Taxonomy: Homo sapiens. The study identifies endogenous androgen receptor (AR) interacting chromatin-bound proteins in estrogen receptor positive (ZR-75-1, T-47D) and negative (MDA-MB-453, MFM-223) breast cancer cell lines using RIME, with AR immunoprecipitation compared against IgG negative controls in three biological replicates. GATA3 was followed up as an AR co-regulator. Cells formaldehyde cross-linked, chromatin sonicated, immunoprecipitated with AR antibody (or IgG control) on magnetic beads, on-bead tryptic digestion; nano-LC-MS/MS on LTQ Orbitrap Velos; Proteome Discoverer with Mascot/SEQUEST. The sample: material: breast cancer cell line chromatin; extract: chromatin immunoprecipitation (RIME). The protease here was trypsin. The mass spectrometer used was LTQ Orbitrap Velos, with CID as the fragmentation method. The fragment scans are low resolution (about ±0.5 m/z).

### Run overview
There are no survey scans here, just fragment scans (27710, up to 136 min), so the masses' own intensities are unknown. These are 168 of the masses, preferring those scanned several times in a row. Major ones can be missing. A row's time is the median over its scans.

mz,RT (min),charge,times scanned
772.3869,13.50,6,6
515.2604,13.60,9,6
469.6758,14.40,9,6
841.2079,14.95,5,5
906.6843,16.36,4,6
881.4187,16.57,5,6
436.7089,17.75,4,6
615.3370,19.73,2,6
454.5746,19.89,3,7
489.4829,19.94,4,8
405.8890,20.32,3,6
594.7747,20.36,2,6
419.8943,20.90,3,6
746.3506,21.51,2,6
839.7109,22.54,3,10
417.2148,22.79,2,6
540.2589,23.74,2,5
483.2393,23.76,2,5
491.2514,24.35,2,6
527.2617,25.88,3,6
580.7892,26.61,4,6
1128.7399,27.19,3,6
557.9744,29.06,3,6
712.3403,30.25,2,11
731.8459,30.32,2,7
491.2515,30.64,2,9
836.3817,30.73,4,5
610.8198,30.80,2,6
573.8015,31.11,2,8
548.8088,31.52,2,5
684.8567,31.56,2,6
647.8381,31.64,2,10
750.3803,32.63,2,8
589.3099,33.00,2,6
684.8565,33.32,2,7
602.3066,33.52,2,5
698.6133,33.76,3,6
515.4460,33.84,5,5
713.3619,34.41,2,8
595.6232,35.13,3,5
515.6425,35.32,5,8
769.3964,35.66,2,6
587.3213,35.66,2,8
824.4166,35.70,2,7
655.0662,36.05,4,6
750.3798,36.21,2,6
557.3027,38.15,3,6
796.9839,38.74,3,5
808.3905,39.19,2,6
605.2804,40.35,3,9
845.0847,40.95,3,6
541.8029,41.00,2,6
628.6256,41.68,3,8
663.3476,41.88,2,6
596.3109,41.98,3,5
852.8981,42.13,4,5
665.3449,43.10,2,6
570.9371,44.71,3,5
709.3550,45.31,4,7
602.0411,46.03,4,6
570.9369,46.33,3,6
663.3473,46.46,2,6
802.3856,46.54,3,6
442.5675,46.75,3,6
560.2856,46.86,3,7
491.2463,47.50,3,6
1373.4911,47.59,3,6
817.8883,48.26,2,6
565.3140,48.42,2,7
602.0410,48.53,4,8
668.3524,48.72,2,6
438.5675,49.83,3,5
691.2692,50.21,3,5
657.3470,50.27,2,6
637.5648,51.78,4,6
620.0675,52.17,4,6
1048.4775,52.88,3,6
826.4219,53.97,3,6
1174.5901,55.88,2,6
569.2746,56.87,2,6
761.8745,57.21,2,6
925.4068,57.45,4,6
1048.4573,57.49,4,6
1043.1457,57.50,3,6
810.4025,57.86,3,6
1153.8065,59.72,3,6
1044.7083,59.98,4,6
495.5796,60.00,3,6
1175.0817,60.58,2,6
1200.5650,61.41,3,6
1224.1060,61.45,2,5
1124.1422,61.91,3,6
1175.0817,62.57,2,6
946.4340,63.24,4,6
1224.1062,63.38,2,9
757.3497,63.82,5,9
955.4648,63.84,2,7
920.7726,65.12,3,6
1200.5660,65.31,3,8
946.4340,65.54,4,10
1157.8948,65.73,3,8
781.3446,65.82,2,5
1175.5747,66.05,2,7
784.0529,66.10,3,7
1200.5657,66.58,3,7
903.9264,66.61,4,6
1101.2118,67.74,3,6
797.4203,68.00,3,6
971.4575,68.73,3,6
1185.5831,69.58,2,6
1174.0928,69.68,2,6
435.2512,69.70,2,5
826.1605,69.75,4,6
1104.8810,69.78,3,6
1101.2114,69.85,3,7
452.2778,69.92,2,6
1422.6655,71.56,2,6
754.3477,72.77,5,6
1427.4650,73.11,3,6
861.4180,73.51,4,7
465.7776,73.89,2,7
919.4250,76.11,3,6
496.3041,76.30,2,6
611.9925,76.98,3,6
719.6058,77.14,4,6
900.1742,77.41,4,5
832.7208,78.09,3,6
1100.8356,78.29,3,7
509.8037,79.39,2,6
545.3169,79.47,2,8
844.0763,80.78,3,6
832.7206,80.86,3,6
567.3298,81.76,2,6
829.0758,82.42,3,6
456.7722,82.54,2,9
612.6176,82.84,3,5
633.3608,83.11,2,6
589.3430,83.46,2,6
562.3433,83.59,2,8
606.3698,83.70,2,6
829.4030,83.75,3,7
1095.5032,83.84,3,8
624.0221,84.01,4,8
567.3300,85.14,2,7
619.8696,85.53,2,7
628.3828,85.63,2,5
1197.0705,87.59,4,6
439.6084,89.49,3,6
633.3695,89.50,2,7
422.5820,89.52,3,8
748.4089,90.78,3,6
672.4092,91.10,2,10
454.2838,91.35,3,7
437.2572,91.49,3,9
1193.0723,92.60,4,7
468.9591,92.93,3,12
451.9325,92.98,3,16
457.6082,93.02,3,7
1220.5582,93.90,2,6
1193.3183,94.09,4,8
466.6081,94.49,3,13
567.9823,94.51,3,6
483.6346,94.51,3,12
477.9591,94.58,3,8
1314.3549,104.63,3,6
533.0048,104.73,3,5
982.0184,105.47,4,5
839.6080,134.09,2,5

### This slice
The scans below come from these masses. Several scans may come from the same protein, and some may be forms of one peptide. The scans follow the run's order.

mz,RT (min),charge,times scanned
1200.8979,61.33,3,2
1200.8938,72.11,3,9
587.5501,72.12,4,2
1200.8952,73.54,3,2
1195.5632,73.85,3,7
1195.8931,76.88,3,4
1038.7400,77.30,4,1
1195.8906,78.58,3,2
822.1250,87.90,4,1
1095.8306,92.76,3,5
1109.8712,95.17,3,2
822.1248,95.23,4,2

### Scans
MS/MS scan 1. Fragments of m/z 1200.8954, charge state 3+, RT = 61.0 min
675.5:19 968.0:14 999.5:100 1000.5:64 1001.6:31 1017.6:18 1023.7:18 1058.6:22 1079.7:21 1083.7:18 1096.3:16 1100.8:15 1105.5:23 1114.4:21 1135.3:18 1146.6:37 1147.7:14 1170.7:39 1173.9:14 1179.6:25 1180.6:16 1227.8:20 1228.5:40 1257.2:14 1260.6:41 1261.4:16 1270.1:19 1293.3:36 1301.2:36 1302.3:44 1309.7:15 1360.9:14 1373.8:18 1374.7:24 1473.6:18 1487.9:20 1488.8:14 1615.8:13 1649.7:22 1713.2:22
Fragment annotation: 675.5 is y5, 999.5 is y8, 1000.5 is y8 isotope, 1017.6 is b9, 1105.5 is b19-H2O^2+, 1114.4 is b19^2+, 1146.6 is y9, 1147.7 is y9 isotope, 1228.5 is y20^2+ or b21^2+, 1260.6 is y10, 1261.4 is y10 isotope, 1373.8 is y11, 1615.8 is y13, 1649.7 is b28^2+
Sequence: ADAQQNKFNKDQQ(deam)SAFYEILNM(ox)PNLNEEQR, probability 15%; ADAQQNKFNKDQQSAFYEILNM(ox)PN(deam)LNEEQR, probability 10%; ADAQQNKFNKDQ(deam)QSAFYEILNM(ox)PNLNEEQR, probability 10%; ADAQQNKFNKDQQSAFYEILN(deam)M(ox)PNLNEEQR, probability 10%; anything else, probability 55%

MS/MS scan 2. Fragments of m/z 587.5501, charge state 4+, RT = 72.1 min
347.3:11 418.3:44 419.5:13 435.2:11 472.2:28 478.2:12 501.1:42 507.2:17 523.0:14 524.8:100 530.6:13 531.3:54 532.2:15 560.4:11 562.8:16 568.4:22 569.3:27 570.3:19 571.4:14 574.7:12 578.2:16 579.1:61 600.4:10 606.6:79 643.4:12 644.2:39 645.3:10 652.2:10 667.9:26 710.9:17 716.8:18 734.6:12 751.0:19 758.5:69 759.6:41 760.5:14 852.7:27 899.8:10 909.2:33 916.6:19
Fragment annotation: 347.3 is y3, 418.3 is y4, 419.5 is y4 isotope, 523.0 is y10^2+, 531.3 is y5, 532.2 is y5 isotope, 560.4 is b10^2+, 643.4 is b12-H2O^2+, 751.0 is b14-H2O^2+, 758.5 is y7, 759.6 is y7 isotope, 852.7 is b16^2+, 909.2 is b17^2+, 916.6 is y9
Sequence: N(deam)GFIQSLKDDPSQSANLLAEAK, probability 70%; NGFIQSLKDDPSQ(deam)SANLLAEAK, probability 10%; NGFIQ(deam)SLKDDPSQSANLLAEAK, probability 5%; anything else, probability 15%

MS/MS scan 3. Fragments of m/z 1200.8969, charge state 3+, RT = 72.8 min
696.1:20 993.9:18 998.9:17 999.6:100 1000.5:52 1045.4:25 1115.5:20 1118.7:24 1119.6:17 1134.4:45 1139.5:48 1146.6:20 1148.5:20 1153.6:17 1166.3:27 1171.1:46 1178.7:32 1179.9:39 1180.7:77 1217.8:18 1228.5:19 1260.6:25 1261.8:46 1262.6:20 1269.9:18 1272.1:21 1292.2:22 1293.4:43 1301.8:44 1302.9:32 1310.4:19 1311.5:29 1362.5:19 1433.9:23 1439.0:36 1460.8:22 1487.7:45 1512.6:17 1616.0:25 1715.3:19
Fragment annotation: 993.9 is b17^2+, 998.9 is y16^2+, 999.6 is y8, 1000.5 is y8 isotope, 1115.5 is y27^3+, 1118.7 is a10, 1146.6 is y9 or b10, 1228.5 is b21^2+ or y20^2+, 1260.6 is y10, 1261.8 is b11, 1262.6 is b11 isotope, 1292.2 is y21^2+, 1301.8 is b22^2+, 1616.0 is y13
Sequence: ADAQQNKFN(deam)KDQQSAFYEILNM(ox)PNLNEEQR, probability 30%; ADAQQN(deam)KFNKDQQSAFYEILNM(ox)PNLNEEQR, probability 20%; ADAQ(deam)QNKFNKDQQSAFYEILNM(ox)PNLNEEQR, probability 15%; ADAQQ(deam)NKFNKDQQSAFYEILNM(ox)PNLNEEQR, probability 10%; anything else, probability 25%

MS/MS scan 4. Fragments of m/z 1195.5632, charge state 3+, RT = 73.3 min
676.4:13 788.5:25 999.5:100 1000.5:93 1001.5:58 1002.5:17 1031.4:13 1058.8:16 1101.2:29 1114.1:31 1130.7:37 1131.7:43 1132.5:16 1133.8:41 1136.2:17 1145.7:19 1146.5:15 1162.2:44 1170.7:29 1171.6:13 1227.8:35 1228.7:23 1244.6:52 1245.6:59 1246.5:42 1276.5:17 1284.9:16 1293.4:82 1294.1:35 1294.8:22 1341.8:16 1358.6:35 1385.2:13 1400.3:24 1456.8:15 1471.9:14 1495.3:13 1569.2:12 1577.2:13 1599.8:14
Fragment annotation: 788.5 is y6, 999.5 is b9-H2O, 1114.1 is b19^2+, 1131.7 is y9, 1132.5 is y9 isotope, 1133.8 is y28^3+, 1145.7 is b10, 1170.7 is b20^2+, 1227.8 is b21^2+, 1245.6 is y10, 1246.5 is y10 isotope, 1284.9 is y21^2+, 1293.4 is b22^2+, 1358.6 is y11, 1471.9 is y12, 1577.2 is b27^2+
Sequence: ADAQQNKFNKDQQSAFYEILNMPN(deam)LNEEQR, probability 35%; ADAQQNKFNKDQQSAFYEILNMPNLN(deam)EEQR, probability 20%; ADAQQNKFNKDQQSAFYEILN(deam)MPNLNEEQR, probability 20%; ADAQQNKFNKDQQSAFYEILNMPNLNEEQ(deam)R, probability 5%; anything else, probability 20%

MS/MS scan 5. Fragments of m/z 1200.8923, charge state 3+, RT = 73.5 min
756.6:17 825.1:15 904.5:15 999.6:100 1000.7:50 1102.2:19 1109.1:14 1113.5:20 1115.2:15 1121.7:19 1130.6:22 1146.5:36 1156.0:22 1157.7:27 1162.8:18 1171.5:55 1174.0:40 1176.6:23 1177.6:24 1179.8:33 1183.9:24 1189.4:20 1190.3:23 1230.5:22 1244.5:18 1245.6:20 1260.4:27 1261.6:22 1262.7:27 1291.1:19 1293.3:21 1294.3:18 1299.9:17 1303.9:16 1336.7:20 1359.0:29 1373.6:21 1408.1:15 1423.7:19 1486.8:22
Fragment annotation: 904.5 is b8, 1146.5 is y9 or b10, 1171.5 is b20^2+, 1244.5 is b11-NH3, 1260.4 is y10, 1373.6 is y11, 1486.8 is y24^2+ or y12
Sequence: ADAQQN(deam)KFNKDQQSAFYEILNM(ox)PNLNEEQR, probability 15%; ADAQQNKFN(deam)KDQQSAFYEILNM(ox)PNLNEEQR, probability 10%; ADAQ(deam)QNKFNKDQQSAFYEILNM(ox)PNLNEEQR, probability 5%; ADAQQ(deam)NKFNKDQQSAFYEILNM(ox)PNLNEEQR, probability 5%; anything else, probability 65%

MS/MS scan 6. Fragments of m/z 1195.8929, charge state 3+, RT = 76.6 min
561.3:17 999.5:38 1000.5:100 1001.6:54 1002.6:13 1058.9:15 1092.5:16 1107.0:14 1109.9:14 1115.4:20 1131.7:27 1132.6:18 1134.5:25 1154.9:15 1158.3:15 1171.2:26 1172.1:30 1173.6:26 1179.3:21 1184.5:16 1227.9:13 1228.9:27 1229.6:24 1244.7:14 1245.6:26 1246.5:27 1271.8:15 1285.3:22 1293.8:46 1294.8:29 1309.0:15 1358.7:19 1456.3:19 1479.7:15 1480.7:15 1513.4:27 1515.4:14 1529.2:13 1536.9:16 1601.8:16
Fragment annotation: 561.3 is y4, 999.5 is b9-H2O, 1000.5 is y8, 1001.6 is y8 isotope, 1131.7 is y9, 1132.6 is y9 isotope, 1171.2 is b20^2+, 1245.6 is y10, 1293.8 is b22^2+, 1358.7 is y11, 1479.7 is y24^2+, 1513.4 is b26^2+, 1536.9 is y25^2+
Sequence: ADAQQNKFNKDQ(deam)QSAFYEILNMPNLN(deam)EEQR, probability 20%; ADAQQNKFNKDQQ(deam)SAFYEILNMPNLN(deam)EEQR, probability 15%; ADAQQNKFN(deam)KDQQSAFYEILNMPNLN(deam)EEQR, probability 10%; ADAQQN(deam)KFNKDQQSAFYEILNMPNLN(deam)EEQR, probability 5%; anything else, probability 50%

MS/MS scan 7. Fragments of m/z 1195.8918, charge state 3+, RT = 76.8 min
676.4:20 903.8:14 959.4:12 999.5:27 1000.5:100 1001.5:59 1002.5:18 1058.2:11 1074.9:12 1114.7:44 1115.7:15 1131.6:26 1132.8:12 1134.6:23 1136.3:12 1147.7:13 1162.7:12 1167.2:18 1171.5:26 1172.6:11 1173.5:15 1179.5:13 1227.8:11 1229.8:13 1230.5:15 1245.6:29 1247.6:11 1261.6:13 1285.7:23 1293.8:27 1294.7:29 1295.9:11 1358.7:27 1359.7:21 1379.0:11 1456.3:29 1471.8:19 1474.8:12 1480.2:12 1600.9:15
Fragment annotation: 676.4 is y5, 1000.5 is y8, 1001.5 is y8 isotope, 1058.2 is b18^2+, 1114.7 is b19^2+, 1131.6 is y9, 1132.8 is y9 isotope, 1171.5 is b20^2+, 1245.6 is y10, 1261.6 is b11, 1293.8 is b22^2+, 1358.7 is y11, 1359.7 is y11 isotope, 1471.8 is y12, 1480.2 is y24^2+, 1600.9 is y13 or y26^2+
Sequence: ADAQQNKFN(deam)KDQQSAFYEILNMPNLN(deam)EEQR, probability 15%; ADAQQN(deam)KFNKDQQSAFYEILNMPNLN(deam)EEQR, probability 10%; ADAQQNKFN(deam)KDQQSAFYEILNMPNLNEEQ(deam)R, probability 10%; ADAQQN(deam)KFNKDQQSAFYEILNMPNLNEEQ(deam)R, probability 5%; anything else, probability 60%

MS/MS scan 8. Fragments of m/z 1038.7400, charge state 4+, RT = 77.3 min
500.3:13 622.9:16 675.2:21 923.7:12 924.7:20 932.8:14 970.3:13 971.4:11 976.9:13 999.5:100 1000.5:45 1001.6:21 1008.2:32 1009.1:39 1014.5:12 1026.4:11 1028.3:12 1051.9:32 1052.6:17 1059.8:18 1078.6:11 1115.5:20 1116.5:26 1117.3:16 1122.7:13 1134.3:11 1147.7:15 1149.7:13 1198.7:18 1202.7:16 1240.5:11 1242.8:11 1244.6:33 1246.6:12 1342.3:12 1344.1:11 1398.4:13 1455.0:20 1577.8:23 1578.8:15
Fragment annotation: 500.3 is y8^2+, 622.9 is y10^2+, 675.2 is y5, 932.8 is b24^3+, 970.3 is b25^3+, 999.5 is y8, 1000.5 is y8 isotope, 1008.2 is b26^3+, 1051.9 is b27^3+, 1240.5 is y20^2+, 1244.6 is y10, 1398.4 is b24^2+, 1455.0 is b25^2+
Sequence: LN(deam)ESQAPKADNNFNKEQQNAFYEILNMPNLNEEQR, probability 10%; LNESQAPKADNNFN(deam)KEQQNAFYEILNMPNLNEEQR, probability 10%; LNESQAPKADNN(deam)FNKEQQNAFYEILNMPNLNEEQR, probability 10%; LNESQAPKADN(deam)NFNKEQQNAFYEILNMPNLNEEQR, probability 10%; anything else, probability 60%

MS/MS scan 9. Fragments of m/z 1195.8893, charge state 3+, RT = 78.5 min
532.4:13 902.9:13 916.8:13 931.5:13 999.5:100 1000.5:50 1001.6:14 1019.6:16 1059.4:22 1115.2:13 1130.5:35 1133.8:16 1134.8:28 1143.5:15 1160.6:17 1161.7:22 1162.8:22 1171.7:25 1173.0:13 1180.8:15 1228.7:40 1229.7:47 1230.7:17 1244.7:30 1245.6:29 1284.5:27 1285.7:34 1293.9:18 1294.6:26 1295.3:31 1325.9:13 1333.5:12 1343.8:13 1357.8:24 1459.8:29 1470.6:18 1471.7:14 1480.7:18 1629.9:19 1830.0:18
Fragment annotation: 999.5 is y8, 1000.5 is y8 isotope, 1019.6 is b9, 1115.2 is b19^2+, 1130.5 is y9, 1162.8 is y19^2+ or b20-H2O^2+, 1171.7 is b20^2+, 1228.7 is b21^2+, 1244.7 is y10, 1245.6 is y10 isotope, 1284.5 is y21^2+, 1294.6 is b22^2+, 1357.8 is y11, 1470.6 is y12 or y24-H2O^2+
Sequence: ADAQQN(deam)KFN(deam)KDQQSAFYEILNMPNLNEEQR, probability 20%; ADAQ(deam)QNKFN(deam)KDQQSAFYEILNMPNLNEEQR, probability 10%; ADAQQ(deam)NKFN(deam)KDQQSAFYEILNMPNLNEEQR, probability 10%; ADAQQNKFN(deam)KDQQ(deam)SAFYEILNMPNLNEEQR, probability 5%; anything else, probability 55%

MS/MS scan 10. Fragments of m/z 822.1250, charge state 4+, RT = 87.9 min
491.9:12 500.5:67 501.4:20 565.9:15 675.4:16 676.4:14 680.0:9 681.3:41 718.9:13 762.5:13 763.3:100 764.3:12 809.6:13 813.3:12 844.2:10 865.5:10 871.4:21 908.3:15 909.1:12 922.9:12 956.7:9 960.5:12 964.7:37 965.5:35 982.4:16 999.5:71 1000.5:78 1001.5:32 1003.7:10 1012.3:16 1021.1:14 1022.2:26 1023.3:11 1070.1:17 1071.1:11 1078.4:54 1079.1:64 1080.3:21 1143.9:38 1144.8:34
Fragment annotation: 500.5 is y8^2+, 565.9 is y9^2+, 675.4 is y5, 762.5 is b13^2+, 844.2 is b14^2+, 999.5 is y8, 1078.4 is b18^2+, 1143.9 is b19^2+
Sequence: ADNNFNKEQQ(deam)N(deam)AFYEILNMPNLNEEQR, probability 10%; ADNNFNKEQ(deam)QN(deam)AFYEILNMPNLNEEQR, probability 10%; ADN(deam)NFNKEQQN(deam)AFYEILNMPNLNEEQR, probability 5%; ADNN(deam)FNKEQQN(deam)AFYEILNMPNLNEEQR, probability 5%; anything else, probability 70%

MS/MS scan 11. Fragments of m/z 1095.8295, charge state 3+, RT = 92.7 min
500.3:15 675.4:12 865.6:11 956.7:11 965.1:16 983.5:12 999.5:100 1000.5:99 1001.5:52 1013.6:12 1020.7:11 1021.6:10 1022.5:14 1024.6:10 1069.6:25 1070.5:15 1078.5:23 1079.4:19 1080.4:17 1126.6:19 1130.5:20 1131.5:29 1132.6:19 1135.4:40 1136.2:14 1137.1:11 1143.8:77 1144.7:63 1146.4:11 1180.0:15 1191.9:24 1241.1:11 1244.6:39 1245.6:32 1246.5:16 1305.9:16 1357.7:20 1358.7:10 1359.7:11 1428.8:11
Fragment annotation: 500.3 is y8^2+, 675.4 is y5, 965.1 is b16^2+, 999.5 is y8, 1069.6 is b18-H2O^2+, 1078.5 is b18^2+, 1130.5 is y9, 1143.8 is b19^2+, 1244.6 is y10, 1245.6 is y10 isotope, 1357.7 is y11, 1358.7 is y11 isotope
Sequence: ADN(deam)NFNKEQQN(deam)AFYEILNMPNLNEEQR, probability 10%; ADNN(deam)FNKEQQN(deam)AFYEILNMPNLNEEQR, probability 10%; ADNNFN(deam)KEQQN(deam)AFYEILNMPNLNEEQR, probability 10%; ADN(deam)NFNKEQQ(deam)NAFYEILNMPNLNEEQR, probability 5%; anything else, probability 65%

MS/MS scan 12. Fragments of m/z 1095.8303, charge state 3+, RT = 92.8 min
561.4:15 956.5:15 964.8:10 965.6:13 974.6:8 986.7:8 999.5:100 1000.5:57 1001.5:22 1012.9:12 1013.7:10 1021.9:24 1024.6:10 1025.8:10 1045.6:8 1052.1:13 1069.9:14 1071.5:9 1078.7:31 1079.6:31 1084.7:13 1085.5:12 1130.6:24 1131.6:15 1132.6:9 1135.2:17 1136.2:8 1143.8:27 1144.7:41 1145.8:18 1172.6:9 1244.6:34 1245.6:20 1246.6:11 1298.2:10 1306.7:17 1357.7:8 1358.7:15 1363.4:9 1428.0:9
Fragment annotation: -
Sequence: none found

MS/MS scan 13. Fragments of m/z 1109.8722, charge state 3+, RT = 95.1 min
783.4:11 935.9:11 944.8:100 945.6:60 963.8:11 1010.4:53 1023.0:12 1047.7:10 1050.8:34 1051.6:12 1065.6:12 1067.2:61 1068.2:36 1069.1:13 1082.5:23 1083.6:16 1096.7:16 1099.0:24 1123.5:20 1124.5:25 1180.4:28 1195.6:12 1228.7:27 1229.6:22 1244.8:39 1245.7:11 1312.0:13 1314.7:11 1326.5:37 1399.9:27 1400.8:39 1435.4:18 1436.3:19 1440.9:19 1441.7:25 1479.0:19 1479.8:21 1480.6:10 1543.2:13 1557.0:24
Fragment annotation: 944.8 is y16^2+, 1010.4 is y17^2+, 1067.2 is y18^2+, 1082.5 is b9, 1083.6 is b9 isotope, 1123.5 is y19^2+, 1180.4 is y20^2+, 1195.6 is b10, 1244.8 is y21^2+, 1326.5 is y22^2+, 1399.9 is y23^2+, 1435.4 is y24^2+, 1479.0 is y25^2+, 1543.2 is y26^2+
Sequence: DQQSAFYEILNMPNLNEEQRN(deam)GFIQSLK, probability 60%; DQQSAFYEILNMPNLN(deam)EEQRNGFIQSLK, probability 10%; DQQSAFYEILNMPN(deam)LNEEQRNGFIQSLK, probability 10%; DQQSAFYEILNMPNLNEEQRNGFIQ(deam)SLK, probability 5%; anything else, probability 15%

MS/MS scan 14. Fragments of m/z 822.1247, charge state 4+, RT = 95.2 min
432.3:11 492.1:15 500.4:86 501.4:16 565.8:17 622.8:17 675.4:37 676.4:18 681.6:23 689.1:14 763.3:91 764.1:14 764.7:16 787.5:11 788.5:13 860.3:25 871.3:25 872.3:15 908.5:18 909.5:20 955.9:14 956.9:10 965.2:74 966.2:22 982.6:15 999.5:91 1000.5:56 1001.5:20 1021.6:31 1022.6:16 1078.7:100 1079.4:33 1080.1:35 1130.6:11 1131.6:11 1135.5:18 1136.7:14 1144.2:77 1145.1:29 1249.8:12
Fragment annotation: 432.3 is y3, 500.4 is y8^2+, 565.8 is y9^2+, 622.8 is y10^2+, 675.4 is y5, 689.1 is b12^2+, 787.5 is b7-NH3, 788.5 is y6, 908.5 is b15^2+, 955.9 is y15^2+ or b16-H2O^2+, 965.2 is b16^2+, 999.5 is y8, 1000.5 is y8 isotope, 1021.6 is b17^2+, 1078.7 is b18^2+, 1130.6 is y9, 1144.2 is b19^2+, 1249.8 is b21^2+
Sequence: ADNNFNKEQQ(deam)N(deam)AFYEILNMPNLNEEQR, probability 10%; ADNNFNKEQ(deam)QN(deam)AFYEILNMPNLNEEQR, probability 10%; ADNNFN(deam)KEQQN(deam)AFYEILNMPNLNEEQR, probability 5%; ADN(deam)N(deam)FNKEQQNAFYEILNMPNLNEEQR, probability 5%; anything else, probability 70%

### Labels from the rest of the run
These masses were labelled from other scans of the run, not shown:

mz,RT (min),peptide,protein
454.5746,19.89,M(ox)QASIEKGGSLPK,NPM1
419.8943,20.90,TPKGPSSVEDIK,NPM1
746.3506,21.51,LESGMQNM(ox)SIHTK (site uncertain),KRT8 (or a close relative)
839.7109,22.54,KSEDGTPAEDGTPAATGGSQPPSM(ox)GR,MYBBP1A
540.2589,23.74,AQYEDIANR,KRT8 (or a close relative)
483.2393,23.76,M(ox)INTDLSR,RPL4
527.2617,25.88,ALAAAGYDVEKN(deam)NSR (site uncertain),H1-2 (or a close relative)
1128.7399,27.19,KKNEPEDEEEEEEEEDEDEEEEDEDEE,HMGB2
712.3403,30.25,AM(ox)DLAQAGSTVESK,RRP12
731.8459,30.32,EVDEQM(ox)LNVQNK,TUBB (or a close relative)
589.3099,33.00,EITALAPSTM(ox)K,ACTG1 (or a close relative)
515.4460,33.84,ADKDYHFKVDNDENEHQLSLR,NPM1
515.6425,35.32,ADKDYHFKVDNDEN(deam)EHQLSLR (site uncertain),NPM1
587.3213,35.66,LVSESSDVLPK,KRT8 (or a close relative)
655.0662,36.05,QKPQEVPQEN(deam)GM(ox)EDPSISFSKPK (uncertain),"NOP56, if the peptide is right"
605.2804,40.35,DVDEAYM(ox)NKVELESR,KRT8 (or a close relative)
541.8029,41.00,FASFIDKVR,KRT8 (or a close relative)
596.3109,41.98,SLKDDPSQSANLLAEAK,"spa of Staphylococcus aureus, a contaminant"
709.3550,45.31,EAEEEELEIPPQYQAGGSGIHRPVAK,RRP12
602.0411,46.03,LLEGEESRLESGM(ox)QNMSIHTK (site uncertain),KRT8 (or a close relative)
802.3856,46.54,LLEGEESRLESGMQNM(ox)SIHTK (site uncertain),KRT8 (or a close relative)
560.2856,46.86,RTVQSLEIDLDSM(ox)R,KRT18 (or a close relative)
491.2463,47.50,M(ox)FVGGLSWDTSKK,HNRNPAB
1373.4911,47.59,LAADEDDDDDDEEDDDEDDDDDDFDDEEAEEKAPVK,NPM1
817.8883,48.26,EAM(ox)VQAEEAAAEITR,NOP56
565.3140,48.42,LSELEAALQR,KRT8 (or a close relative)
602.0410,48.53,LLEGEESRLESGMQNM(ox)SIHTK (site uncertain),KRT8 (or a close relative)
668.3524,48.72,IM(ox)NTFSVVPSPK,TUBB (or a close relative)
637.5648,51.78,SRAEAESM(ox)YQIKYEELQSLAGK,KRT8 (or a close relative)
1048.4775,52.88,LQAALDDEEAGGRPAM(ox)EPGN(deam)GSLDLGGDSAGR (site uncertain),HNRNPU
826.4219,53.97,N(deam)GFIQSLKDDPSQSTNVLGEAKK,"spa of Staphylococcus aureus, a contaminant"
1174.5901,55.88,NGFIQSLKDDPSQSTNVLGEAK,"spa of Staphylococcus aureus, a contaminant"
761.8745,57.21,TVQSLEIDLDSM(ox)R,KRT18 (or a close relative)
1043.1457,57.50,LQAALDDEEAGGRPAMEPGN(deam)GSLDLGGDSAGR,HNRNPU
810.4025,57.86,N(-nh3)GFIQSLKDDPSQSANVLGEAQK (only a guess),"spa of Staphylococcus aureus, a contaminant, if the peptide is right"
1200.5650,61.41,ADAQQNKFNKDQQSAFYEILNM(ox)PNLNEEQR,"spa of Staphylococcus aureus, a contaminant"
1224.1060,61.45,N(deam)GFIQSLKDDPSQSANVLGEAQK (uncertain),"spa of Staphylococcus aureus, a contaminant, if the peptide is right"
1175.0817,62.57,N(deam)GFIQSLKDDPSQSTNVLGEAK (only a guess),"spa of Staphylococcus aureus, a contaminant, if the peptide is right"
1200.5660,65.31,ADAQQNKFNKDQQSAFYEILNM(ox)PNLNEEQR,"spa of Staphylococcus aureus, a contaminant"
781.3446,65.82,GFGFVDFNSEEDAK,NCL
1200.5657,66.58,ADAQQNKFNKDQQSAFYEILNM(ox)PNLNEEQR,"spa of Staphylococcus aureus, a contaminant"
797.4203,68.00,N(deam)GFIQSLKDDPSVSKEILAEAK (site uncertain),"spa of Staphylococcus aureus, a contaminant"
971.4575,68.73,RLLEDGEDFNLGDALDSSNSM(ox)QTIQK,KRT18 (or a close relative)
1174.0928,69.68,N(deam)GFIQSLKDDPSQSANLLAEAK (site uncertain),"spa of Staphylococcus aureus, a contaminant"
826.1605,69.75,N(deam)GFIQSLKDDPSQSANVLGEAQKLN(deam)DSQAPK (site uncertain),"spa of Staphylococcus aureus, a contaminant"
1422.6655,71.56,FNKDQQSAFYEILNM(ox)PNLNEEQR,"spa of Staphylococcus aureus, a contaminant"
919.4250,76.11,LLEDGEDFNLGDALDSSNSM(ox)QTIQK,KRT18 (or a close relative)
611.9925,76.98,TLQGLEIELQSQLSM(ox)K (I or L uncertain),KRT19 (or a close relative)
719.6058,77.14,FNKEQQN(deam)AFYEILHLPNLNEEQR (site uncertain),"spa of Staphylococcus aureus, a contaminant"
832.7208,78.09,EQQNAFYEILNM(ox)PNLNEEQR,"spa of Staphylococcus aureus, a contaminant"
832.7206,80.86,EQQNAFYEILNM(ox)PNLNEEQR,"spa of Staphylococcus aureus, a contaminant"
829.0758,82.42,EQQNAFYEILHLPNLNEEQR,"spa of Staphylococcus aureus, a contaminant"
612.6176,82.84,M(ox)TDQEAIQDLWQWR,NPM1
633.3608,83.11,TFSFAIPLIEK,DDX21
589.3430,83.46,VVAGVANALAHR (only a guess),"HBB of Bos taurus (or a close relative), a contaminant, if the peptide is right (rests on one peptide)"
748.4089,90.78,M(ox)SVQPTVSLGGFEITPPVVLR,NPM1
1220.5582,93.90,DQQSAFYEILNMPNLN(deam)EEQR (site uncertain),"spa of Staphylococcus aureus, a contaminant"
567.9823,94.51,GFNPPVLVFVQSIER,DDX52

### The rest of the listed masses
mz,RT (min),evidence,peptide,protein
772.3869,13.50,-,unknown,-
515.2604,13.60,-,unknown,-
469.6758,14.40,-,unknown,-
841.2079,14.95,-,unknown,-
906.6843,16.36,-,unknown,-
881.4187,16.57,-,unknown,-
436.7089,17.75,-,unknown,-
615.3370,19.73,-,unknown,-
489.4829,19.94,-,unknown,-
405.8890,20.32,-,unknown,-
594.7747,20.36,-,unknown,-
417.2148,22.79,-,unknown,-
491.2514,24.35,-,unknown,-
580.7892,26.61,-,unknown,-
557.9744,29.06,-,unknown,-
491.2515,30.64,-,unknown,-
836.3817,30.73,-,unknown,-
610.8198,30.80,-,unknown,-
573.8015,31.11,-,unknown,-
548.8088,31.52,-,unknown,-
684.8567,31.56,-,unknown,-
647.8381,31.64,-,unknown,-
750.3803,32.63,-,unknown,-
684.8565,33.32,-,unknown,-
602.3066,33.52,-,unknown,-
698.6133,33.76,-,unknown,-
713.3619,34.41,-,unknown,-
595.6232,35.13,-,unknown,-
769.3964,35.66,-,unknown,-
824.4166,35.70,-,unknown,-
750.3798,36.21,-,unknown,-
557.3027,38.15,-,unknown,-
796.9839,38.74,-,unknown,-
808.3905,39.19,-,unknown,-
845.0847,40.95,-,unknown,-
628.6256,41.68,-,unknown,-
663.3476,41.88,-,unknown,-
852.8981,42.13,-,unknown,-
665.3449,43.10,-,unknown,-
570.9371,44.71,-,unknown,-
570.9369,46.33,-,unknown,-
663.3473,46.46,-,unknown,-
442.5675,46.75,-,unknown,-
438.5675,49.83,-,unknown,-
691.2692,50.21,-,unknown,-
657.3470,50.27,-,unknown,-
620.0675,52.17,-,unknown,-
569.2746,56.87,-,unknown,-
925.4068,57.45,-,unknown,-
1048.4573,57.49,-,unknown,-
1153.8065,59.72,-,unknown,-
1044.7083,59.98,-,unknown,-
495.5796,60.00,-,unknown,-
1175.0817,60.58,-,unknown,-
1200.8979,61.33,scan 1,ADAQQNKFNKDQQ(deam)SAFYEILNM(ox)PNLNEEQR (only a guess),"spa of Staphylococcus aureus, a contaminant, if the peptide is right"
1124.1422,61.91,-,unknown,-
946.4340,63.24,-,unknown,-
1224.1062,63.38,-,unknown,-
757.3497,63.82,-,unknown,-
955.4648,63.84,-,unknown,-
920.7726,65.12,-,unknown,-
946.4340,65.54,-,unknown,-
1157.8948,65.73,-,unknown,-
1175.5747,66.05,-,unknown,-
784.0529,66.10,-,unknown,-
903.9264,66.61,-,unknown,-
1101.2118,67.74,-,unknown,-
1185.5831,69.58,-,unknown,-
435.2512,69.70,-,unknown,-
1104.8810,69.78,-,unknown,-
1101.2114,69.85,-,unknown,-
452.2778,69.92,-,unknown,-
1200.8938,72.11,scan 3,ADAQQNKFN(deam)KDQQSAFYEILNM(ox)PNLNEEQR (only a guess),"spa of Staphylococcus aureus, a contaminant, if the peptide is right"
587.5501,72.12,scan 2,N(deam)GFIQSLKDDPSQSANLLAEAK (site uncertain),"spa of Staphylococcus aureus, a contaminant"
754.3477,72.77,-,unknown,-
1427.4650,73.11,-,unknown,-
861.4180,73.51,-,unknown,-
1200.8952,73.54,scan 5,ADAQQN(deam)KFNKDQQSAFYEILNM(ox)PNLNEEQR (only a guess),"spa of Staphylococcus aureus, a contaminant, if the peptide is right"
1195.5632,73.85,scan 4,ADAQQNKFNKDQQSAFYEILNMPN(deam)LNEEQR (site uncertain),"spa of Staphylococcus aureus, a contaminant"
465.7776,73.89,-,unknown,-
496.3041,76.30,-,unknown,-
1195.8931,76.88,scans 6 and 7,ADAQQNKFNKDQ(deam)QSAFYEILNMPNLN(deam)EEQR (only a guess),"spa of Staphylococcus aureus, a contaminant, if the peptide is right"
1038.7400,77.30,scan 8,LN(deam)ESQAPKADNNFNKEQQNAFYEILNMPNLNEEQR (only a guess),"spa of Staphylococcus aureus, a contaminant, if the peptide is right"
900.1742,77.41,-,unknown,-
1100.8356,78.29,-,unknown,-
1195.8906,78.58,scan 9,ADAQQN(deam)KFN(deam)KDQQSAFYEILNMPNLNEEQR (only a guess),"spa of Staphylococcus aureus, a contaminant, if the peptide is right"
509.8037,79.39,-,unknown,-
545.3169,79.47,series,"probably an ethoxylated polymer, one of a series with steps of C2H4O",-
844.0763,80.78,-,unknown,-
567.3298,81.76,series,"probably an ethoxylated polymer, one of a series with steps of C2H4O",-
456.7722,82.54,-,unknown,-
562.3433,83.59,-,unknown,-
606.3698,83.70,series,"probably an ethoxylated polymer, one of a series with steps of C2H4O",-
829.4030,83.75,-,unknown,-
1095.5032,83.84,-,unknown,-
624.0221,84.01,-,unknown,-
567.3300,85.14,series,"probably an ethoxylated polymer, one of a series with steps of C2H4O",-
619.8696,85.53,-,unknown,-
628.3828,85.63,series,"probably an ethoxylated polymer, one of a series with steps of C2H4O",-
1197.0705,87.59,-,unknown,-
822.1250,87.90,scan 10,ADNNFNKEQQ(deam)N(deam)AFYEILNMPNLNEEQR (only a guess),"spa of Staphylococcus aureus, a contaminant, if the peptide is right"
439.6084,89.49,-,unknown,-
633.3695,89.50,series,"probably an ethoxylated polymer, one of a series with steps of C2H4O",-
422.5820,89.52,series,"probably an ethoxylated polymer, one of a series with steps of C2H4O",-
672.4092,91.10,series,"probably an ethoxylated polymer, one of a series with steps of C2H4O",-
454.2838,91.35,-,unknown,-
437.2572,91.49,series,"probably an ethoxylated polymer, one of a series with steps of C2H4O",-
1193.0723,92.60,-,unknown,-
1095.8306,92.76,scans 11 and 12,ADN(deam)NFNKEQQN(deam)AFYEILNMPNLNEEQR (only a guess),"spa of Staphylococcus aureus, a contaminant, if the peptide is right"
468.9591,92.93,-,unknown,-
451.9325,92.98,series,"probably an ethoxylated polymer, one of a series with steps of C2H4O",-
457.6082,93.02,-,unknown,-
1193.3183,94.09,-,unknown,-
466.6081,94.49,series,"probably an ethoxylated polymer, one of a series with steps of C2H4O",-
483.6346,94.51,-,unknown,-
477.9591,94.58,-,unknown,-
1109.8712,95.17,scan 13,DQQSAFYEILNMPNLNEEQRN(deam)GFIQSLK (uncertain),"spa of Staphylococcus aureus, a contaminant, if the peptide is right"
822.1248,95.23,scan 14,ADNNFNKEQQ(deam)N(deam)AFYEILNMPNLNEEQR (only a guess),"spa of Staphylococcus aureus, a contaminant, if the peptide is right"
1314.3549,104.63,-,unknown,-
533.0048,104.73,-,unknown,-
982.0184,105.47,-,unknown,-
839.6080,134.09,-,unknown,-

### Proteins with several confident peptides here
- Scans 2 and 4: 2 peptides of Immunoglobulin G-binding protein A (spa, P38507, Staphylococcus aureus), a common contaminant. These scans cover residues 93-122 and 181-202 of its 508 residues. Scans 1, 3, 5, 6, 7, 8, 9, 10, 11, 13 and 14 may belong here too.